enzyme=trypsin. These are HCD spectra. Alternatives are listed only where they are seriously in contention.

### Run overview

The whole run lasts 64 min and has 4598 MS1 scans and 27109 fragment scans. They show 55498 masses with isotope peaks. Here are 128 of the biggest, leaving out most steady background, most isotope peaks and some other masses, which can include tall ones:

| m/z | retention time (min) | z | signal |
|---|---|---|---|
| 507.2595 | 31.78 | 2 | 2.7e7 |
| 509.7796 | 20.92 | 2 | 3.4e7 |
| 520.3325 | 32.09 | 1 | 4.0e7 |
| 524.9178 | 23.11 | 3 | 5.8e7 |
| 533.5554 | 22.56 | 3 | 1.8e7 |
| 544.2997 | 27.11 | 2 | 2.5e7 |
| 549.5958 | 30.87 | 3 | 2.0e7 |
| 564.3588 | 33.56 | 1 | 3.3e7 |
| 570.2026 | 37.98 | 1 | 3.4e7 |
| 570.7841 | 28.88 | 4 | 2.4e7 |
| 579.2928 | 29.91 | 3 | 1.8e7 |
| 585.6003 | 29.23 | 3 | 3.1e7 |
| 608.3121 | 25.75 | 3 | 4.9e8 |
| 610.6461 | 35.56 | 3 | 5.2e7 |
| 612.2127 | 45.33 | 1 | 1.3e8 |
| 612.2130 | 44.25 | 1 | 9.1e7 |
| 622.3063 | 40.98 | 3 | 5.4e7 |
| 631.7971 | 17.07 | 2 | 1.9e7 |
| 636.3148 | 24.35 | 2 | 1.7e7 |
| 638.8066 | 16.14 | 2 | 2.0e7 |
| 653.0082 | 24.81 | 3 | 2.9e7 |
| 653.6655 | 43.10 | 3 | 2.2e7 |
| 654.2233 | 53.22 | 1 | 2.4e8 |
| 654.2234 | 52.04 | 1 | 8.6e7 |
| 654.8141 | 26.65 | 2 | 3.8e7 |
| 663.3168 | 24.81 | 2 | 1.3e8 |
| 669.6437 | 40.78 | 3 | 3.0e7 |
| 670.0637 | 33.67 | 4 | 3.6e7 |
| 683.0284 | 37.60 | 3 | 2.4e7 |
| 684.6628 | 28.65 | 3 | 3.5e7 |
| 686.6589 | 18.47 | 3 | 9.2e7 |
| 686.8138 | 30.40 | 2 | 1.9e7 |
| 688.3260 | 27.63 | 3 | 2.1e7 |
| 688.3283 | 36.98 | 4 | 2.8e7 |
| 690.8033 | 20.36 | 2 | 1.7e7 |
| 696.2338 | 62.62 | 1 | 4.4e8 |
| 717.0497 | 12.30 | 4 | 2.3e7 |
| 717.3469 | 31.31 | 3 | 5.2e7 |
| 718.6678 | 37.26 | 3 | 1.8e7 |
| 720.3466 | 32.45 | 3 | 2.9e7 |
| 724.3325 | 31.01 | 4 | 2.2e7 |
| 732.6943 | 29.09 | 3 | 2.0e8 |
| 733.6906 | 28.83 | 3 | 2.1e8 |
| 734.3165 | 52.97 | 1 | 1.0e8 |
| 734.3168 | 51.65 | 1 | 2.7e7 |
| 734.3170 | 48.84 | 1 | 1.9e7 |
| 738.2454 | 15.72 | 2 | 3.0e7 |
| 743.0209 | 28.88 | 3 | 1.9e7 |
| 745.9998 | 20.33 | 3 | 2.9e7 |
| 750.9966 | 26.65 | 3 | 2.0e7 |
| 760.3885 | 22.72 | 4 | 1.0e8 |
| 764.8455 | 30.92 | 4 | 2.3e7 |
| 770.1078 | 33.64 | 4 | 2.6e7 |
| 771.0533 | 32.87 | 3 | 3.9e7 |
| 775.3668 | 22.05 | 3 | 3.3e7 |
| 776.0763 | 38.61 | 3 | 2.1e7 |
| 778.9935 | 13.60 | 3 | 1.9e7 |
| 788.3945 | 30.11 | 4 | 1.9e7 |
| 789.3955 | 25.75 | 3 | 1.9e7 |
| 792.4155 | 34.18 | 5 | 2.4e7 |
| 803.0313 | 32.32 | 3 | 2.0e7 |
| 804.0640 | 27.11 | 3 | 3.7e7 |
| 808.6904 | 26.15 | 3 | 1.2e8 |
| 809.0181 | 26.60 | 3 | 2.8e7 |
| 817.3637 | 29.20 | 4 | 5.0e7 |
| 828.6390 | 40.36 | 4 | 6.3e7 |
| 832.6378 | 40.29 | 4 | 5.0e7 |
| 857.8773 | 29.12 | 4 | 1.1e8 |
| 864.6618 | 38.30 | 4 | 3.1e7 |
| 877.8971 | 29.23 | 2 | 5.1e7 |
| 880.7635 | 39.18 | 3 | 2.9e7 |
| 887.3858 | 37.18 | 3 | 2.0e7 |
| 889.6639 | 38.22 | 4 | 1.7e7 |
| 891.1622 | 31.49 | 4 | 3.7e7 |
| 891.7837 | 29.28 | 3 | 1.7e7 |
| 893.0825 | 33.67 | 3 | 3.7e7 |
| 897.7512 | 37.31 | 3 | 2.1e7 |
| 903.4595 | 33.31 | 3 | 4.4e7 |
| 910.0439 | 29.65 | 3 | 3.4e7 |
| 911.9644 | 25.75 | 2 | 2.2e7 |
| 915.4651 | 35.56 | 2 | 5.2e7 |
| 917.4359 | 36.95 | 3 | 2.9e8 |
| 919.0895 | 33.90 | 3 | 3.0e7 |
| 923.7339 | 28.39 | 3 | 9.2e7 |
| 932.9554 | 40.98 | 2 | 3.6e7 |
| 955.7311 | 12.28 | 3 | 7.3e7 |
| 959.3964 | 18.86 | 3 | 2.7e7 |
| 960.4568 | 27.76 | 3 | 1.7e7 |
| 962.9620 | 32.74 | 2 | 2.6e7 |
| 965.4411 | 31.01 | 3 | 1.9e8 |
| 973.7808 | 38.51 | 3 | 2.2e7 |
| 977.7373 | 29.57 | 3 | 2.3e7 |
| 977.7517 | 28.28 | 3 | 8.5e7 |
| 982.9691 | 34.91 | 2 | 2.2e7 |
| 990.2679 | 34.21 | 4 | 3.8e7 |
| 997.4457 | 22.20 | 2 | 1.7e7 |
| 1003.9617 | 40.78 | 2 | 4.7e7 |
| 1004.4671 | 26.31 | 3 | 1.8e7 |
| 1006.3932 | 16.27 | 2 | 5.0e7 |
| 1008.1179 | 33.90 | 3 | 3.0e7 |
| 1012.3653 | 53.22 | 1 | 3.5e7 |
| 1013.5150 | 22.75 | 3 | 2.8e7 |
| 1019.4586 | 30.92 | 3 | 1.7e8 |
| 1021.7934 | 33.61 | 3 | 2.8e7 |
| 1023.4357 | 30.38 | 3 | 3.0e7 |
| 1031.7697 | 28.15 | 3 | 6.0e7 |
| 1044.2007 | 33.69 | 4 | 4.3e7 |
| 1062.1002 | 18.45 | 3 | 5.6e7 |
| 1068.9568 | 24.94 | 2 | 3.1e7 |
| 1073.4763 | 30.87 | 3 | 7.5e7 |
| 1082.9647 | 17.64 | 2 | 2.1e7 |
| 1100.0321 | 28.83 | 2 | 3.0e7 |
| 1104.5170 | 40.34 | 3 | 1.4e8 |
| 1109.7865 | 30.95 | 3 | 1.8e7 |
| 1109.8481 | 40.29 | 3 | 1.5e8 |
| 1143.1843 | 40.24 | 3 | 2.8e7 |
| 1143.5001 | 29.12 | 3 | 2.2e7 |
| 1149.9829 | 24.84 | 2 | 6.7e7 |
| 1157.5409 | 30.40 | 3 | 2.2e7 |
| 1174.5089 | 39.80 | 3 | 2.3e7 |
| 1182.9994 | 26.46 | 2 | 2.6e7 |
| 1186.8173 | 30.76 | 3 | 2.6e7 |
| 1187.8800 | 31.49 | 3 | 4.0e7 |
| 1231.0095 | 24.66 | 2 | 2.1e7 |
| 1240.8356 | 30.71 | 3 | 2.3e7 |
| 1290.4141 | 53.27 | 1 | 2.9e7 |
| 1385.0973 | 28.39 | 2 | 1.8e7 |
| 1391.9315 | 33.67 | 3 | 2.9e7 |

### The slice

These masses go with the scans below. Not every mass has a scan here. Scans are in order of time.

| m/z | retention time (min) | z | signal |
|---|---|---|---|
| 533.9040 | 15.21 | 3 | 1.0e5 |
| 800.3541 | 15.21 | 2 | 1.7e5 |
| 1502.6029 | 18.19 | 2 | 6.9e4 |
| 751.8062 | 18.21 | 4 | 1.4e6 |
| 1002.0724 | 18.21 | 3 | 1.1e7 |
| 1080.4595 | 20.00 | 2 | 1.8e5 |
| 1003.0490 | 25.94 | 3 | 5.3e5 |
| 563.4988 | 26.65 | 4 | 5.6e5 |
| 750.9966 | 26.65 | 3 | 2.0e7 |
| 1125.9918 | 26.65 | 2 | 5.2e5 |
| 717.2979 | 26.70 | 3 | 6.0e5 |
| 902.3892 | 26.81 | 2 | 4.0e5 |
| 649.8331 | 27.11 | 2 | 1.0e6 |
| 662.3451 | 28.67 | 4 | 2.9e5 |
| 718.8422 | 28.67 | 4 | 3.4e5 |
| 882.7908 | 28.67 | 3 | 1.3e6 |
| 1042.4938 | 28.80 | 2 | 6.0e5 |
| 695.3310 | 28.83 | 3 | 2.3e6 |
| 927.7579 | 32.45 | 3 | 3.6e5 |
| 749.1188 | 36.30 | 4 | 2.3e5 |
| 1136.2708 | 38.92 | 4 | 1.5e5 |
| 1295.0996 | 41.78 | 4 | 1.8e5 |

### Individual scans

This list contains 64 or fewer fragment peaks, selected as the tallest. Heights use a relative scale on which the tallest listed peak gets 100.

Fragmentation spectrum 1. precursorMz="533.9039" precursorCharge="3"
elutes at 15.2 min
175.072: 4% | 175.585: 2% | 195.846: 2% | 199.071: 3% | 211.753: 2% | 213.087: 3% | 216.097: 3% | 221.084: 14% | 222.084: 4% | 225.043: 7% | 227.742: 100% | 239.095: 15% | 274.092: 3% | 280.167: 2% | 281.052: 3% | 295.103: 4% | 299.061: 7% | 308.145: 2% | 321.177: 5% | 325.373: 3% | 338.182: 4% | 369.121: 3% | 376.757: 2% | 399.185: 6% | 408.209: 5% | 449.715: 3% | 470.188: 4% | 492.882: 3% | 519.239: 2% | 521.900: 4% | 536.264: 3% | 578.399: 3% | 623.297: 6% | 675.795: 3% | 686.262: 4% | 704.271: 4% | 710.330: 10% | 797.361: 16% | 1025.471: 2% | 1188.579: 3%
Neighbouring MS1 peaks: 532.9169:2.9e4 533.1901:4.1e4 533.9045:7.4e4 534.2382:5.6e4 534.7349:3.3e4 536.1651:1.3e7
Putative IDs: {"EEQTSEVSSSQSSSK": 0.99}
Fragment matches: 321.177 (y3+ +SSK), 408.209 (y4+ +S), 536.264 (y5+ +Q), 623.297 (y6+ +S), 710.330 (y7+ +S), 797.361 (y8+ +S), 399.185 (y8++), 1025.471 (y10+ +EV), 704.271 (b6+), 519.239 (y5-NH3+), 470.188 (b4-H2O+), 686.262 (b6-H2O+)

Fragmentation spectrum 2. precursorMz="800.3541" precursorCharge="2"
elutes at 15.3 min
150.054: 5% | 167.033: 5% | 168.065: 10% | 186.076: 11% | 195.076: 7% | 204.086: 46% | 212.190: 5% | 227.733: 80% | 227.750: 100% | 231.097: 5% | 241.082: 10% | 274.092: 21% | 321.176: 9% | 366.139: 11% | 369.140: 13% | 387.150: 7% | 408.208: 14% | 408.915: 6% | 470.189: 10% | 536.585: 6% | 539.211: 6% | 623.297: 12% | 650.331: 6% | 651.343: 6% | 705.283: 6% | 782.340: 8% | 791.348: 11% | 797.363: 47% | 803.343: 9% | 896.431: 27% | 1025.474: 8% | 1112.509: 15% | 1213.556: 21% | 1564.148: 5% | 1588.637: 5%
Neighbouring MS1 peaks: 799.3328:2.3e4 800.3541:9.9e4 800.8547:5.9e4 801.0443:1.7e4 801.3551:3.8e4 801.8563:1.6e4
Same neutral mass as scan 1, in a different charge state and at about the same time. Shared peaks include that scan's y3+, y4+, y6+, y8+ and y10+.
Putative IDs: {"EEQTSEVSSSQSSSK": 0.99}
Fragment matches: 321.176 (y3+ +SSK), 408.208 (y4+ +S), 623.297 (y6+ +SQ), 797.363 (y8+ +SS), 896.431 (y9+ +V), 1025.474 (y10+ +E), 1112.509 (y11+ +S), 1213.556 (y12+ +T), 387.150 (b3+ +EEQ), 803.343 (b7+), 241.082 (b2-H2O+), 369.140 (b3-H2O+), 470.189 (b4-H2O+), 231.097 (a2+), 791.348 (precursor-H2O++)

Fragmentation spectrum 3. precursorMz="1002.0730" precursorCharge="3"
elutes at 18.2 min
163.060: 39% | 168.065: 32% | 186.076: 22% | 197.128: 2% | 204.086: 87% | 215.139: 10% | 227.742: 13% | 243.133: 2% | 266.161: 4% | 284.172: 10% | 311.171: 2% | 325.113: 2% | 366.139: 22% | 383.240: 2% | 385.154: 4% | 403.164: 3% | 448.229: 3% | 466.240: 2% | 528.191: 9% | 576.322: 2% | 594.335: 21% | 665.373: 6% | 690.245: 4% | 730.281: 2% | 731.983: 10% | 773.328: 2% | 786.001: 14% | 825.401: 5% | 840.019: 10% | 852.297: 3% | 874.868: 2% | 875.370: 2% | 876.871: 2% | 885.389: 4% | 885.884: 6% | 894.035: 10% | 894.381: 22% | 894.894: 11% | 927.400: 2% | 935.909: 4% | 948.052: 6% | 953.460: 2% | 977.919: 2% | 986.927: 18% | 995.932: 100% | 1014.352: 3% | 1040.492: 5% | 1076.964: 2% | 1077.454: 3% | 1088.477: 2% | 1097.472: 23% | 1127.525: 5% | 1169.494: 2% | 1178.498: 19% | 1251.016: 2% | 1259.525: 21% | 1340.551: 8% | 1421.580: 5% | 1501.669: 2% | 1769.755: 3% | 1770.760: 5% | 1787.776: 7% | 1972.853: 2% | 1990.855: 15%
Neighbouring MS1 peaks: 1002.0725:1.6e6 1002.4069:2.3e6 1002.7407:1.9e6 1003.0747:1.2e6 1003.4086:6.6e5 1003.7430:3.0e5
Putative IDs: {"EIC(cam)SGN(HexNAc2Hex5)SSQC(cam)APNVHK": 0.90}
Fragment matches: 284.172 (y2+ +HK), 383.240 (y3+ +V), 594.335 (y5+ +PN), 665.373 (y6+ +A), 825.401 (y7+ +C(cam)), 953.460 (y8+ +Q), 1040.492 (y9+ +S), 1127.525 (y10+ +S), 773.328 (y14++), 243.133 (b2+ +EI), 403.164 (b3+ +C(cam)), 266.161 (y2-H2O+), 385.154 (b3-H2O+), 730.281 (b7-H2O+), 215.139 (a2+), 168.065 (oxonium HexNAc-2H2O), 186.076 (oxonium HexNAc-H2O), 204.086 (oxonium HexNAc), 366.139 (oxonium HexHexNAc), 528.191 (oxonium Hex2HexNAc), 731.983 (Y2+++), 786.001 (Y3+++), 840.019 (Y4+++), 894.035 (Y5+++), 995.932 (Y1++), 1097.472 (Y2++), 1178.498 (Y3++), 1259.525 (Y4++), 1340.551 (Y5++), 1787.776 (Y0+), 1990.855 (Y1+), 311.171 (internal PNV), 448.229 (internal PNVH)

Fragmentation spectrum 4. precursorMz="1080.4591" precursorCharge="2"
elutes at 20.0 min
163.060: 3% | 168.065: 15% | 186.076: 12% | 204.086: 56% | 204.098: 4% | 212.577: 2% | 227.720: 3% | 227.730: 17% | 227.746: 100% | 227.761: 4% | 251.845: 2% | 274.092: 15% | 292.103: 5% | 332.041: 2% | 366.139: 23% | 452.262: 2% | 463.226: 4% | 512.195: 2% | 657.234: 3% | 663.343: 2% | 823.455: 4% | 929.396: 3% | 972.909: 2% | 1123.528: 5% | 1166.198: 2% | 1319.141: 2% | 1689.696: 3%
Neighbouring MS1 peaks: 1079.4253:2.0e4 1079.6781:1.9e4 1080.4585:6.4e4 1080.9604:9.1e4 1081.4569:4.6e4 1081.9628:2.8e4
Putative IDs: {"SQSPAASDC(cam)SSSSSSASLGSSGR": 0.60}
Fragment matches: 463.226 (y5+), 663.343 (y7+ +SL), 1689.696 (y18+), 929.396 (y20++ +PA), 972.909 (y21++ +S)

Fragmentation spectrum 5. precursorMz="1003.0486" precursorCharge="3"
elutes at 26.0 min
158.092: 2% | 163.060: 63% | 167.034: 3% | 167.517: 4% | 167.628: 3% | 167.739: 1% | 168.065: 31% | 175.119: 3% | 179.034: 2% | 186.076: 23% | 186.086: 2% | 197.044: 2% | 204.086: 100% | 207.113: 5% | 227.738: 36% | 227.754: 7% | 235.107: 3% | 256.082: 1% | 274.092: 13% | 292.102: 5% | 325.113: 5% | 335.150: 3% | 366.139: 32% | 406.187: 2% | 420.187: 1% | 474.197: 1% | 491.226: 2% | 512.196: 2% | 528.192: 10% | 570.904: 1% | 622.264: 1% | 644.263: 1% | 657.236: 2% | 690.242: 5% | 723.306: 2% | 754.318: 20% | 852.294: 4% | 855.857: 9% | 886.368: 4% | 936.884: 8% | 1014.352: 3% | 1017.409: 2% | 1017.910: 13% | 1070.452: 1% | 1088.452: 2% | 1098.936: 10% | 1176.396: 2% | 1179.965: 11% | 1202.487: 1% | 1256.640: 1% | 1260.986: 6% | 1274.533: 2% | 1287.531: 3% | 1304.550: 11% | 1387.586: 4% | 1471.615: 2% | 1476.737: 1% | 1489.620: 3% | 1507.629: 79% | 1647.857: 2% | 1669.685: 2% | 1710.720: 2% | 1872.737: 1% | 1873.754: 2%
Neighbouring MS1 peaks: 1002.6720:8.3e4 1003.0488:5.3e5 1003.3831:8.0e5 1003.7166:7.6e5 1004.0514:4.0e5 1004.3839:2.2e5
Putative IDs: {"SFANAMYNAC(cam)R carrying about 1703 Da of N-glycan of unsettled composition": 0.90}
Fragment matches: 175.119 (y1+ +R), 335.150 (y2+ +C(cam)), 406.187 (y3+ +A), 1070.452 (y9+), 235.107 (b2+ +SF), 420.187 (b4+ +AN), 491.226 (b5+ +A), 622.264 (b6+ +M), 158.092 (y1-NH3+), 474.197 (b5-NH3+), 207.113 (a2+), 168.065 (oxonium HexNAc-2H2O), 186.076 (oxonium HexNAc-H2O), 204.086 (oxonium HexNAc), 366.139 (oxonium HexHexNAc), 528.192 (oxonium Hex2HexNAc), 570.904 (Y2+++), 754.318 (Y1++), 855.857 (Y2++), 936.884 (Y3++), 1017.910 (Y4++), 1098.936 (Y5++), 1304.550 (Y0+), 1507.629 (Y1+), 1710.720 (Y2+), 186.086 (internal AN)

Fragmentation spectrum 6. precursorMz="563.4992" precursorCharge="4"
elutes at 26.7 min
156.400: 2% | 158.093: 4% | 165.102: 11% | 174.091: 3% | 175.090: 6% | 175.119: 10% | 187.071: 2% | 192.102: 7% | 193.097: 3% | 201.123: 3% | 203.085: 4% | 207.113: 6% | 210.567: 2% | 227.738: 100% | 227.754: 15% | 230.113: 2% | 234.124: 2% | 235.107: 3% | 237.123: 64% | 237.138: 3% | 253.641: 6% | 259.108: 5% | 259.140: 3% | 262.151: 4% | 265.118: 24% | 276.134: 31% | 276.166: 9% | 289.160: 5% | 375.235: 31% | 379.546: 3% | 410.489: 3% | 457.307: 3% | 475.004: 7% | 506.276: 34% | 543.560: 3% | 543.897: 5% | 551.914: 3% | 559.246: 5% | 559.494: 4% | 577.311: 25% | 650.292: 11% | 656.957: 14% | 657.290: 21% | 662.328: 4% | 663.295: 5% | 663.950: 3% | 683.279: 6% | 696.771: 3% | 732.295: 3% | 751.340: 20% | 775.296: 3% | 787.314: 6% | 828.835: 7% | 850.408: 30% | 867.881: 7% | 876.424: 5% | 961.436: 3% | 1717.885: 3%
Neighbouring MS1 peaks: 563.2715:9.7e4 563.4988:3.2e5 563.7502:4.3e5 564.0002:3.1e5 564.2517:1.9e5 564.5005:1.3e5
Putative IDs: {"TYFSC(cam)TSAHTSTGDGTAMVTR": 0.90}
Fragment matches: 175.119 (y1+ +R), 276.166 (y2+ +T), 375.235 (y3+ +V), 506.276 (y4+ +M), 253.641 (y4++), 577.311 (y5+ +A), 289.160 (y5++), 850.408 (y8+ +DGT), 265.118 (b2+ +TY), 787.314 (b15++), 158.093 (y1-NH3+), 259.140 (y2-NH3+), 867.881 (y17-H2O++), 828.835 (b16-H2O++), 237.123 (a2+), 559.246 (precursor-NH3++++), 175.090 (internal AM-CO), 201.123 (internal VT), 203.085 (internal AM), 207.113 (internal FS-CO), 230.113 (internal GTA), 235.107 (internal FS), 559.494 (precursor-NH3++++ isotope)

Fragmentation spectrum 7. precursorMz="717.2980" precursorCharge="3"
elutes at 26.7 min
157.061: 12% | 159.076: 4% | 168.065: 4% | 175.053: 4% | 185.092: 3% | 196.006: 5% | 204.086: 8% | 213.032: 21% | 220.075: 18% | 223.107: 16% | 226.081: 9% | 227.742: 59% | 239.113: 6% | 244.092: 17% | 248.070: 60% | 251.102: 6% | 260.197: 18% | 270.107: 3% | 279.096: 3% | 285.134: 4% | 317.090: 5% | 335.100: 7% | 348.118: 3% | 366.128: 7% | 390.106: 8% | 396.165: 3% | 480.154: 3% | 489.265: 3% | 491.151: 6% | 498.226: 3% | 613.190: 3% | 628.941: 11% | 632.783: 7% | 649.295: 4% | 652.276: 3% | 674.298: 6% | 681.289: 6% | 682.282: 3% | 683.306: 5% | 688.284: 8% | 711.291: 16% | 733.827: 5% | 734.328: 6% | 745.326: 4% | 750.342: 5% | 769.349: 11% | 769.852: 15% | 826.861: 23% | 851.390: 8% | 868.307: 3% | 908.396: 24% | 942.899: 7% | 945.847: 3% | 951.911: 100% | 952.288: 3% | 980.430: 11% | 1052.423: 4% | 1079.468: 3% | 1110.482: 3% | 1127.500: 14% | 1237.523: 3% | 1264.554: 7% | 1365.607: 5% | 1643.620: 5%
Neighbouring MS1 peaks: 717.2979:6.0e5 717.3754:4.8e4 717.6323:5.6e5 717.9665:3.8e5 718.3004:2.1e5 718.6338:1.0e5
Putative IDs: {"SC(cam)SYDATTHFETTC(cam)NDIK": 0.99}
Fragment matches: 260.197 (y2+ +IK), 489.265 (y4+ +ND), 649.295 (y5+ +C(cam)), 750.342 (y6+ +T), 851.390 (y7+ +T), 980.430 (y8+ +E), 1127.500 (y9+ +F), 1264.554 (y10+ +H), 632.783 (y10++), 1365.607 (y11+ +T), 683.306 (y11++), 733.827 (y12++ +T), 769.349 (y13++ +A), 826.861 (y14++ +D), 908.396 (y15++ +Y), 951.911 (y16++ +S), 688.284 (y17+++ +C(cam)), 248.070 (b2+ +SC(cam)), 335.100 (b3+ +S), 613.190 (b5+ +YD), 945.847 (b16++), 1110.482 (y9-NH3+), 674.298 (y11-H2O++), 942.899 (y16-H2O++), 317.090 (b3-H2O+), 480.154 (b4-H2O+), 868.307 (b8-H2O+), 220.075 (a2+), 711.291 (precursor-H2O+++), 223.107 (internal SY-CO), 239.113 (internal TH), 251.102 (internal SY), 279.096 (internal YD), 285.134 (internal HF), 348.118 (internal SYD-H2O), 366.128 (internal SYD), 390.106 (internal C(cam)ND), 491.151 (internal TC(cam)ND), 734.328 (y12++ isotope), 769.852 (y13++ isotope)

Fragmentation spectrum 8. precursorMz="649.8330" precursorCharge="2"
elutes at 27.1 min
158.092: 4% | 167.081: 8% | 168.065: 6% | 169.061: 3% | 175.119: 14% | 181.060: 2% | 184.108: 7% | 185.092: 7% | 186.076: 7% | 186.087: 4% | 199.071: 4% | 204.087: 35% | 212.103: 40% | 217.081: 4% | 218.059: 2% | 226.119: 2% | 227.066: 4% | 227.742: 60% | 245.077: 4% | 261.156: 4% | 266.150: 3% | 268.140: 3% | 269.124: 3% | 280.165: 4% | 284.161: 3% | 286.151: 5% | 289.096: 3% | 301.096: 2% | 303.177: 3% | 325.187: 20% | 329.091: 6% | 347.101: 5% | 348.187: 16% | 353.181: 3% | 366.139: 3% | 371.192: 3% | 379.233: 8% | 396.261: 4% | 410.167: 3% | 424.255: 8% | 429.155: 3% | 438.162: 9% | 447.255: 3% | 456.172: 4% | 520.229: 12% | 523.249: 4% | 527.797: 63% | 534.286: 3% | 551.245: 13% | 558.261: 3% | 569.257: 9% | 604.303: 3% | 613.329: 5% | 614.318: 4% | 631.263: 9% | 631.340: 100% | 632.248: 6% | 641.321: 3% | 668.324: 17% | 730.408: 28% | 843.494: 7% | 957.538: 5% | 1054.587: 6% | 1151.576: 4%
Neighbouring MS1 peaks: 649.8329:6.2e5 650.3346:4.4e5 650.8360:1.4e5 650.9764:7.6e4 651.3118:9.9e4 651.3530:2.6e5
Putative IDs: {"EDPNLVPSVSNK": 0.99}
Fragment matches: 261.156 (y2+ +NK), 348.187 (y3+ +S), 447.255 (y4+ +V), 534.286 (y5+ +S), 631.340 (y6+ +P), 730.408 (y7+ +V), 843.494 (y8+ +L), 957.538 (y9+ +N), 1054.587 (y10+ +P), 527.797 (y10++), 245.077 (b2+ +ED), 456.172 (b4+ +PN), 569.257 (b5+ +L), 668.324 (b6+ +V), 613.329 (y6-H2O+), 614.318 (y6-NH3+), 227.066 (b2-H2O+), 438.162 (b4-H2O+), 551.245 (b5-H2O+), 217.081 (a2+), 641.321 (precursor-NH3++), 167.081 (internal PS-H2O), 184.108 (internal PN-CO), 185.092 (internal PS), 212.103 (internal PN), 266.150 (internal VPS-H2O), 284.161 (internal VPS), 325.187 (internal PNL), 371.192 (internal PSVS), 424.255 (internal PNLV)

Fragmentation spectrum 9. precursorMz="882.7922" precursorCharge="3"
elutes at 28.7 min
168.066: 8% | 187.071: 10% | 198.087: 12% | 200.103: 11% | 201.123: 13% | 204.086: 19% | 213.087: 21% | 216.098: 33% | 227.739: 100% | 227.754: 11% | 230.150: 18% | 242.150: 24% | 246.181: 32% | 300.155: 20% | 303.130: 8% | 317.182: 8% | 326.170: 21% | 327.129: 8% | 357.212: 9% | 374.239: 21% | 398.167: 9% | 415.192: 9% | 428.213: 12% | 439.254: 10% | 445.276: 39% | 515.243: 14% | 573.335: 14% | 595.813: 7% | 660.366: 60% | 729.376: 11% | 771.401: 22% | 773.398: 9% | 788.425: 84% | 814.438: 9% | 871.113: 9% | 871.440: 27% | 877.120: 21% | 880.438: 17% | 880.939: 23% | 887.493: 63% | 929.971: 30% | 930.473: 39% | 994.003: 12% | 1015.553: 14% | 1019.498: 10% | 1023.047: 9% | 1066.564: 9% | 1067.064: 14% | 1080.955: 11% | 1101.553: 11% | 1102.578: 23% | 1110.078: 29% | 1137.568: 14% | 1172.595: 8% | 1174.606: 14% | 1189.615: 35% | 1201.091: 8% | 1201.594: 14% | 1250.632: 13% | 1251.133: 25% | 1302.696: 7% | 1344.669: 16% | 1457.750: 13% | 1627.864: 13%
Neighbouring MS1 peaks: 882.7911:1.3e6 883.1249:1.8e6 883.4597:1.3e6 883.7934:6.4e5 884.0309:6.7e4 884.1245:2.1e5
Putative IDs: {"ADIQSSSTTKPDILSSQVQSQAQVK": 0.99}
Fragment matches: 246.181 (y2+ +VK), 374.239 (y3+ +Q), 445.276 (y4+ +A), 573.335 (y5+ +Q), 660.366 (y6+ +S), 788.425 (y7+ +Q), 887.493 (y8+ +V), 1015.553 (y9+ +Q), 1102.578 (y10+ +S), 1189.615 (y11+ +S), 1302.696 (y12+ +L), 1627.864 (y15+ +PDI), 814.438 (y15++), 1023.047 (y19++), 1066.564 (y20++ +S), 1110.078 (y21++ +S), 187.071 (b2+ +AD), 300.155 (b3+ +I), 428.213 (b4+ +Q), 515.243 (b5+ +S), 1019.498 (b10+), 1344.669 (b13+ +PDI), 1457.750 (b14+ +L), 729.376 (b14++), 880.438 (b17++ +SSQ), 929.971 (b18++ +V), 994.003 (b19++ +Q), 1101.553 (b21++ +SQ), 1201.091 (b23++ +AQ), 1250.632 (b24++ +V), 357.212 (y3-NH3+), 771.401 (y7-NH3+), 1172.595 (y11-NH3+), 871.440 (b17-H2O++), 877.120 (precursor-NH3+++), 198.087 (internal QS-H2O), 200.103 (internal QA), 201.123 (internal LS), 213.087 (internal PD), 216.098 (internal QS), 230.150 (internal TK), 242.150 (internal IQ), 303.130 (internal QSS), 326.170 (internal PDI), 415.192 (internal QSQA), 439.254 (internal PDIL), 880.939 (b17++ isotope), 930.473 (b18++ isotope), 1067.064 (y20++ isotope), 1201.594 (b23++ isotope), 1251.133 (b24++ isotope)

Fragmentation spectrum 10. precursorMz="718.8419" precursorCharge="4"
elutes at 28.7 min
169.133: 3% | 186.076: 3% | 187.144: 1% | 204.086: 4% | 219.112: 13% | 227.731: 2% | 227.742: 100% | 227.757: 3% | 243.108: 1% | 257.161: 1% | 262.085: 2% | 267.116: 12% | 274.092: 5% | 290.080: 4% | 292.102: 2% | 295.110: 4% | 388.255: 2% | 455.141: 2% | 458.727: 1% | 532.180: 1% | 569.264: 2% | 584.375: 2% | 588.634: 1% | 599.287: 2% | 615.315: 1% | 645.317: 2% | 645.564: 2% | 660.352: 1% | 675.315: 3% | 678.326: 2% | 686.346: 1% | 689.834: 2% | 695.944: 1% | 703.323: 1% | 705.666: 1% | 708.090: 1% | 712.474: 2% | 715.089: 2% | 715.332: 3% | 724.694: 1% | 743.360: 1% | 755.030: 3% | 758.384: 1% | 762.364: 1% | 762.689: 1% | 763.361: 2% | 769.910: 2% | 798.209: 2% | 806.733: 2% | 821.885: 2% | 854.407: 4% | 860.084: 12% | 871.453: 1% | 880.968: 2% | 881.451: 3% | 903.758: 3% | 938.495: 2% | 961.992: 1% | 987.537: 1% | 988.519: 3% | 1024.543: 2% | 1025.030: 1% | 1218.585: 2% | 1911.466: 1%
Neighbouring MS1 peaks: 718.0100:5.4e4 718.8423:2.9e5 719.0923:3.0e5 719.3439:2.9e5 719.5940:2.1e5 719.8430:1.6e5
Putative IDs: {"YMC(cam)ENQATISSKLQAC(cam)C(cam)DKPVLQK": 0.90}
Fragment matches: 388.255 (y3+ +LQK), 584.375 (y5+ +PV), 712.474 (y6+ +K), 987.537 (y8+ +C(cam)D), 1218.585 (y10+ +AC(cam)), 881.451 (y15++), 988.519 (y17++ +TI), 806.733 (y21+++), 860.084 (y22+++ +C(cam)), 645.317 (y22++++), 903.758 (y23+++ +M), 295.110 (b2+ +YM), 455.141 (b3+ +C(cam)), 257.161 (y2-H2O+), 267.116 (a2+), 532.180 (internal C(cam)ENQ), 645.564 (y22++++ isotope)

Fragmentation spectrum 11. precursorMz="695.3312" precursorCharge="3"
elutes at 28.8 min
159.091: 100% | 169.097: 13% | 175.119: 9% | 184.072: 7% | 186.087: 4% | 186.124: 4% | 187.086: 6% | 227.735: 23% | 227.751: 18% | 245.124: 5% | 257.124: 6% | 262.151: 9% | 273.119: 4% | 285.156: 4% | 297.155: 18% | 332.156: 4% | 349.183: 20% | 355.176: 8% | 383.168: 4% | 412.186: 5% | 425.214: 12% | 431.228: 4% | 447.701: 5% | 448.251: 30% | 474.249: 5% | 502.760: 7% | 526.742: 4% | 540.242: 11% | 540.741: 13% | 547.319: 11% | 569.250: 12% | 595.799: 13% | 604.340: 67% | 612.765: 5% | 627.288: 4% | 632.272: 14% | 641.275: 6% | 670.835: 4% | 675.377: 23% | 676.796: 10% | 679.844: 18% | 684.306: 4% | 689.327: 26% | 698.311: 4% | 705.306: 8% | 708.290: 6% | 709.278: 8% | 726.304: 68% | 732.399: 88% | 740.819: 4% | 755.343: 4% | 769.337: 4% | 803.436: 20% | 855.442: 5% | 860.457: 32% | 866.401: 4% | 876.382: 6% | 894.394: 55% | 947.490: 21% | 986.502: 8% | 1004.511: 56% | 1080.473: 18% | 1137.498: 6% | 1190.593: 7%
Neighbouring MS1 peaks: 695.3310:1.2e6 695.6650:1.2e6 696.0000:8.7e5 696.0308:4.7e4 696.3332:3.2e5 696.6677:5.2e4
Putative IDs: {"PAQQDGEPAWGSGAGAGVVSSR": 0.99}
Fragment matches: 175.119 (y1+ +R), 262.151 (y2+ +S), 349.183 (y3+ +S), 448.251 (y4+ +V), 547.319 (y5+ +V), 604.340 (y6+ +G), 675.377 (y7+ +A), 732.399 (y8+ +G), 803.436 (y9+ +A), 860.457 (y10+ +G), 947.490 (y11+ +S), 474.249 (y11++), 1004.511 (y12+ +G), 502.760 (y12++), 1190.593 (y13+ +W), 595.799 (y13++), 679.844 (y15++ +PA), 169.097 (b2+ +PA), 297.155 (b3+ +Q), 425.214 (b4+ +Q), 540.242 (b5+ +D), 726.304 (b7+ +GE), 894.394 (b9+ +PA), 1080.473 (b10+ +W), 1137.498 (b11+ +G), 245.124 (y2-NH3+), 332.156 (y3-NH3+), 431.228 (y4-NH3+), 986.502 (y12-H2O+), 670.835 (y15-H2O++), 708.290 (b7-H2O+), 709.278 (b7-NH3+), 876.382 (b9-H2O+), 698.311 (a7+), 866.401 (a9+), 689.327 (precursor-H2O+++), 186.087 (internal GAG), 257.124 (internal QQ), 273.119 (internal GSGA), 285.156 (internal GAGV), 355.176 (internal PAW), 159.091 (immonium W)

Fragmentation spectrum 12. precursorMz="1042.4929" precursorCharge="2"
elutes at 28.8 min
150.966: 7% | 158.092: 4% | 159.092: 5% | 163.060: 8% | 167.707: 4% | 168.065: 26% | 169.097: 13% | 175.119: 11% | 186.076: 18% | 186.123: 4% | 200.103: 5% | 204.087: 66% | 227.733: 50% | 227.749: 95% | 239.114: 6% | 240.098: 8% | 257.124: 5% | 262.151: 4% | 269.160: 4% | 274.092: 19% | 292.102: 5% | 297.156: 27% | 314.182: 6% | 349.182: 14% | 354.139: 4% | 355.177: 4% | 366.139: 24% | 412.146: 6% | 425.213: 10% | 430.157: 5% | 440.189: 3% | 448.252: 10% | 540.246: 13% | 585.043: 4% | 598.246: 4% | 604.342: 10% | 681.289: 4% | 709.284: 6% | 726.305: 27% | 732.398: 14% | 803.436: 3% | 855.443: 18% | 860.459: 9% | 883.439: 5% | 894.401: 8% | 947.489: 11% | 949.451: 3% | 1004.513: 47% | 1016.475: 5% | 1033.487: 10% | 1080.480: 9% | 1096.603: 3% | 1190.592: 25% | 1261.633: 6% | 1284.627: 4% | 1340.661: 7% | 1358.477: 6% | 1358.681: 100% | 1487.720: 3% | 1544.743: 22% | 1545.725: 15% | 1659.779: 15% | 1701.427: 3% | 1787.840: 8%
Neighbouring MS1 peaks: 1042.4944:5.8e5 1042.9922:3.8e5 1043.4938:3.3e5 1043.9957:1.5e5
The same neutral mass as scan 11, at another charge and at about the same time. Shared peaks include scan 11's y4+, y6+, y8+, y9+, y10+, y11+, y12+ and y13+.
Putative IDs: {"PAQQDGEPAWGSGAGAGVVSSR": 0.99}
Fragment matches: 175.119 (y1+ +R), 262.151 (y2+ +S), 349.182 (y3+ +S), 448.252 (y4+ +V), 604.342 (y6+ +GV), 732.398 (y8+ +GA), 803.436 (y9+ +A), 860.459 (y10+ +G), 947.489 (y11+ +S), 1004.513 (y12+ +G), 1190.592 (y13+ +W), 1261.633 (y14+ +A), 1358.681 (y15+ +P), 1487.720 (y16+ +E), 1544.743 (y17+ +G), 1659.779 (y18+ +D), 1787.840 (y19+ +Q), 169.097 (b2+ +PA), 297.156 (b3+ +Q), 425.213 (b4+ +Q), 540.246 (b5+ +D), 726.305 (b7+ +GE), 894.401 (b9+ +PA), 1080.480 (b10+ +W), 158.092 (y1-NH3+), 1340.661 (y15-H2O+), 949.451 (y20-H2O++), 709.284 (b7-NH3+), 269.160 (a3+), 1033.487 (precursor-H2O++), 200.103 (internal AQ), 257.124 (internal QQ), 355.177 (internal PAW), 430.157 (internal QDGE), 159.092 (immonium W)

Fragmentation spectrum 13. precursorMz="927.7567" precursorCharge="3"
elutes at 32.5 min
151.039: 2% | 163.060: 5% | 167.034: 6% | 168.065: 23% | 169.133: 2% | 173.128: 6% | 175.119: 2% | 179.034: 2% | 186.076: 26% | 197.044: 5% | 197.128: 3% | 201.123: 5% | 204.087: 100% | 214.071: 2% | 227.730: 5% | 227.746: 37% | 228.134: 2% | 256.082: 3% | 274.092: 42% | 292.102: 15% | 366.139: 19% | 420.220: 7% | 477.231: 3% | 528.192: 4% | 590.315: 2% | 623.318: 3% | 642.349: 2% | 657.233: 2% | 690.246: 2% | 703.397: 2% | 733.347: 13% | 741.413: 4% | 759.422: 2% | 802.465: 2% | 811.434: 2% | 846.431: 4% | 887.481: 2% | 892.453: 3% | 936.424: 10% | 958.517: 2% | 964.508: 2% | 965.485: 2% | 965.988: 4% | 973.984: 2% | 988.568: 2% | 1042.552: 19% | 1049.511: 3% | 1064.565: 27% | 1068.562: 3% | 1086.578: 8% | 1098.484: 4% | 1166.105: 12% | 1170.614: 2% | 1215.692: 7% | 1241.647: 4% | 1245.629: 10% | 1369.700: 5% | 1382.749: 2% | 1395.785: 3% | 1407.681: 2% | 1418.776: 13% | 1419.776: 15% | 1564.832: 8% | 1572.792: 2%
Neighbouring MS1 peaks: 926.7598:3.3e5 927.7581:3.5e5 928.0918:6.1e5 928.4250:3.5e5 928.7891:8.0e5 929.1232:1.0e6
Putative IDs: {"NLSVVILGASDK plus an N-glycan near 1566 Da; its composition is open": 0.90}
Fragment matches: 477.231 (y5+), 590.315 (y6+ +L), 703.397 (y7+ +I), 802.465 (y8+ +V), 988.568 (y10+ +SV), 228.134 (b2+ +NL), 168.065 (oxonium HexNAc-2H2O), 186.076 (oxonium HexNAc-H2O), 204.087 (oxonium HexNAc), 366.139 (oxonium HexHexNAc), 528.192 (oxonium Hex2HexNAc), 811.434 (Y2++), 892.453 (Y3++), 1215.692 (Y0+), 1418.776 (Y1+), 1564.832 (Y1+Fuc+), 173.128 (internal LS-CO), 201.123 (internal LS), 1419.776 (Y1+ isotope)

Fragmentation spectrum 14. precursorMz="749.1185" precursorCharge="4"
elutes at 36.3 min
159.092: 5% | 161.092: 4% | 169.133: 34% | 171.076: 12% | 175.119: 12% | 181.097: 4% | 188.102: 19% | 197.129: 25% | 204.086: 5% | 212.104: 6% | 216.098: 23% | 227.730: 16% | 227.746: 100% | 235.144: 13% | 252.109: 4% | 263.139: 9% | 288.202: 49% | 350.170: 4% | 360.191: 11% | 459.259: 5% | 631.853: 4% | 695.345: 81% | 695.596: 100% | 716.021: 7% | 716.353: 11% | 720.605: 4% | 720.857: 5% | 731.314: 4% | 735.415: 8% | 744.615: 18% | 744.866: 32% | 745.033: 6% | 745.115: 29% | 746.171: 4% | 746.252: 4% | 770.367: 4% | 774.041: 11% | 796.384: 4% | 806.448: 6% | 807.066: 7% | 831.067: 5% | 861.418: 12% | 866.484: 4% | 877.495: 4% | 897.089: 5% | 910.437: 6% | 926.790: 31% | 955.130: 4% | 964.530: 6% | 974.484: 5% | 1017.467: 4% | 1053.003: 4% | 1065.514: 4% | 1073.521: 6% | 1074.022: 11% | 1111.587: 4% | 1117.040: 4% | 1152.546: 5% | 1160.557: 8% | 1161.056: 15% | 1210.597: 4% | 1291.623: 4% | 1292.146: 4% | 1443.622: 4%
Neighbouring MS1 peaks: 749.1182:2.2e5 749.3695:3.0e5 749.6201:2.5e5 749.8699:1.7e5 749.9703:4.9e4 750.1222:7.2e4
Putative IDs: {"NTPVYVSSPTWENHNGVFSAAGFKDIR": 0.99}
Fragment matches: 175.119 (y1+ +R), 288.202 (y2+ +I), 735.415 (y6+), 806.448 (y7+ +A), 877.495 (y8+ +A), 1111.587 (y10+ +FS), 974.484 (y17++), 1073.521 (y19++ +PT), 716.021 (y19+++), 1117.040 (y20++ +S), 745.033 (y20+++), 1160.557 (y21++ +S), 774.041 (y21+++), 807.066 (y22+++ +V), 1291.623 (y23++ +Y), 861.418 (y23+++), 926.790 (y25+++ +PV), 695.345 (y25++++), 720.605 (y26++++ +T), 216.098 (b2+ +NT), 188.102 (a2+), 744.615 (precursor-H2O++++), 744.866 (precursor-NH3++++), 350.170 (internal YVS), 360.191 (internal PVY), 459.259 (internal PVYV), 159.092 (immonium W), 695.596 (y25++++ isotope), 716.353 (y19+++ isotope), 720.857 (y26++++ isotope), 745.115 (precursor-NH3++++ isotope), 1074.022 (y19++ isotope), 1161.056 (y21++ isotope)

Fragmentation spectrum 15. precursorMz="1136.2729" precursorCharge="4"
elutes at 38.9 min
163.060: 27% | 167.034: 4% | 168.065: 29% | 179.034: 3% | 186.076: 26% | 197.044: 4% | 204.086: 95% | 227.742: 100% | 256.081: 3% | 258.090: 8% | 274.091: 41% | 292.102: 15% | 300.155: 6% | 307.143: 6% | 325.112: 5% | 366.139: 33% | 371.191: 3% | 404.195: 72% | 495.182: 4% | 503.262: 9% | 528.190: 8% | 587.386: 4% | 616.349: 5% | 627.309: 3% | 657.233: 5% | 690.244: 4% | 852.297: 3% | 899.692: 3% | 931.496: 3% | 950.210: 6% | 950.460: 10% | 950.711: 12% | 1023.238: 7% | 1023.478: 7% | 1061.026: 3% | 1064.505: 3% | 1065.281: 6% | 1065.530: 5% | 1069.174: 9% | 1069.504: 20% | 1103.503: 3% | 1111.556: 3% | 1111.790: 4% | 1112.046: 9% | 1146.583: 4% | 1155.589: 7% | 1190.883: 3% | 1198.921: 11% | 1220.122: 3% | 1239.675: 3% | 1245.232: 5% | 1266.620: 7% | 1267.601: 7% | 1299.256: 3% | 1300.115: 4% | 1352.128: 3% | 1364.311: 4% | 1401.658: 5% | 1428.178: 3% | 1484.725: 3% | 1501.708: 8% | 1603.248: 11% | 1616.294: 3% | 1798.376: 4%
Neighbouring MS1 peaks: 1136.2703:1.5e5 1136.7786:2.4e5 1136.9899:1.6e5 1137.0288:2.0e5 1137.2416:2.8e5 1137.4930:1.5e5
Putative IDs: no peptide assigned

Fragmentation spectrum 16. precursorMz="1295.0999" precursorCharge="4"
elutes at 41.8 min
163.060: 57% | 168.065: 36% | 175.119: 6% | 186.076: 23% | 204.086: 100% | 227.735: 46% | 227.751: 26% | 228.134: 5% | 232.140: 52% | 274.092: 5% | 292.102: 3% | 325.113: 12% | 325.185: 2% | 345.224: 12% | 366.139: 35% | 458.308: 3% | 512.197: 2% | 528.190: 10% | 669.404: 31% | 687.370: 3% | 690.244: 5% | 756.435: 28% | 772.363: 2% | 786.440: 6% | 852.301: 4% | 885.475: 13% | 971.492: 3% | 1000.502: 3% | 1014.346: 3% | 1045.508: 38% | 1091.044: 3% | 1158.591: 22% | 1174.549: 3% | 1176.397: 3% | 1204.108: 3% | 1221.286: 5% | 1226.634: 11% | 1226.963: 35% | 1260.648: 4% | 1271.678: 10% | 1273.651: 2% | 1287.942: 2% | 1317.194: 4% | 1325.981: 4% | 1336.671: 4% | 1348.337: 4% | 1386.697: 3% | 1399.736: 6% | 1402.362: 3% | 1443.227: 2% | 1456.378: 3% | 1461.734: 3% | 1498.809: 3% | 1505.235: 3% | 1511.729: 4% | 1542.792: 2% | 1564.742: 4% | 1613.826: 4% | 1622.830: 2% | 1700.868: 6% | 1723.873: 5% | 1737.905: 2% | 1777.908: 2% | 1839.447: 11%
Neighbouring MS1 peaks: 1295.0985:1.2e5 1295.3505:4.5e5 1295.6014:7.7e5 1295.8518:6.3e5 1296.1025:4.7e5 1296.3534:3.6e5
Putative IDs: {"LNYTVLVGEKPC(cam)TVTVSDVQLLC(cam)ESPNLIGR plus an N-glycan near 1703 Da; its composition is open": 0.90}
Fragment matches: 175.119 (y1+ +R), 232.140 (y2+ +G), 345.224 (y3+ +I), 458.308 (y4+ +L), 669.404 (y6+ +PN), 756.435 (y7+ +S), 885.475 (y8+ +E), 1045.508 (y9+ +C(cam)), 1158.591 (y10+ +L), 1271.678 (y11+ +L), 1399.736 (y12+ +Q), 1498.809 (y13+ +V), 1613.826 (y14+ +D), 1700.868 (y15+ +S), 1336.671 (y24++), 1542.792 (y28++), 228.134 (b2+ +LN), 687.370 (b6-NH3+), 786.440 (b7-NH3+), 1443.227 (b26-H2O++), 168.065 (oxonium HexNAc-2H2O), 186.076 (oxonium HexNAc-H2O), 204.086 (oxonium HexNAc), 366.139 (oxonium HexHexNAc), 528.190 (oxonium Hex2HexNAc), 1226.634 (Y1+++), 1348.337 (Y3+++), 1402.362 (Y4+++), 1456.378 (Y5+++), 1737.905 (Y0++), 1839.447 (Y1++), 325.185 (internal PNL), 1226.963 (Y1+++ isotope)

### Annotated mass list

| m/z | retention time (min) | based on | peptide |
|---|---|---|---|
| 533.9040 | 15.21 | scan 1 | EEQTSEVSSSQSSSK |
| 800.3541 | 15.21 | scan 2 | EEQTSEVSSSQSSSK |
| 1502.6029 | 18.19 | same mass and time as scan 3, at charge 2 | EIC(cam)SGN(HexNAc2Hex5)SSQC(cam)APNVHK |
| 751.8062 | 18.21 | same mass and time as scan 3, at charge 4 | EIC(cam)SGN(HexNAc2Hex5)SSQC(cam)APNVHK |
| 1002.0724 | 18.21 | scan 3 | EIC(cam)SGN(HexNAc2Hex5)SSQC(cam)APNVHK |
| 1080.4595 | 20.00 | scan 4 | SQSPAASDC(cam)SSSSSSASLGSSGR (uncertain) |
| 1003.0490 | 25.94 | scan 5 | SFANAMYNAC(cam)R, glycosylated (about 1703 Da of glycan, composition uncertain) |
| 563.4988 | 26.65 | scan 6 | TYFSC(cam)TSAHTSTGDGTAMVTR |
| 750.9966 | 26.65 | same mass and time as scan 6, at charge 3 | TYFSC(cam)TSAHTSTGDGTAMVTR |
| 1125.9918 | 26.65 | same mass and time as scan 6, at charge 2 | TYFSC(cam)TSAHTSTGDGTAMVTR |
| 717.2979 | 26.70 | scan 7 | SC(cam)SYDATTHFETTC(cam)NDIK |
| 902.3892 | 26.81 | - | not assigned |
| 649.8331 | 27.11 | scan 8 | EDPNLVPSVSNK |
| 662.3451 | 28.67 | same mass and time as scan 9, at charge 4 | ADIQSSSTTKPDILSSQVQSQAQVK |
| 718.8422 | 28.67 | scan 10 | YMC(cam)ENQATISSKLQAC(cam)C(cam)DKPVLQK |
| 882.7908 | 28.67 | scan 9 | ADIQSSSTTKPDILSSQVQSQAQVK |
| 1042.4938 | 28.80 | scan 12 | PAQQDGEPAWGSGAGAGVVSSR |
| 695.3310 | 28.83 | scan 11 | PAQQDGEPAWGSGAGAGVVSSR |
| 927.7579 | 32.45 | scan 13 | NLSVVILGASDK, glycosylated (about 1566 Da of glycan, composition uncertain) |
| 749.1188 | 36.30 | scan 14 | NTPVYVSSPTWENHNGVFSAAGFKDIR |
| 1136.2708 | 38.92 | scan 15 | not assigned |
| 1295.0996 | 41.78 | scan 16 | LNYTVLVGEKPC(cam)TVTVSDVQLLC(cam)ESPNLIGR with an N-glycan of about 1703 Da, composition not settled |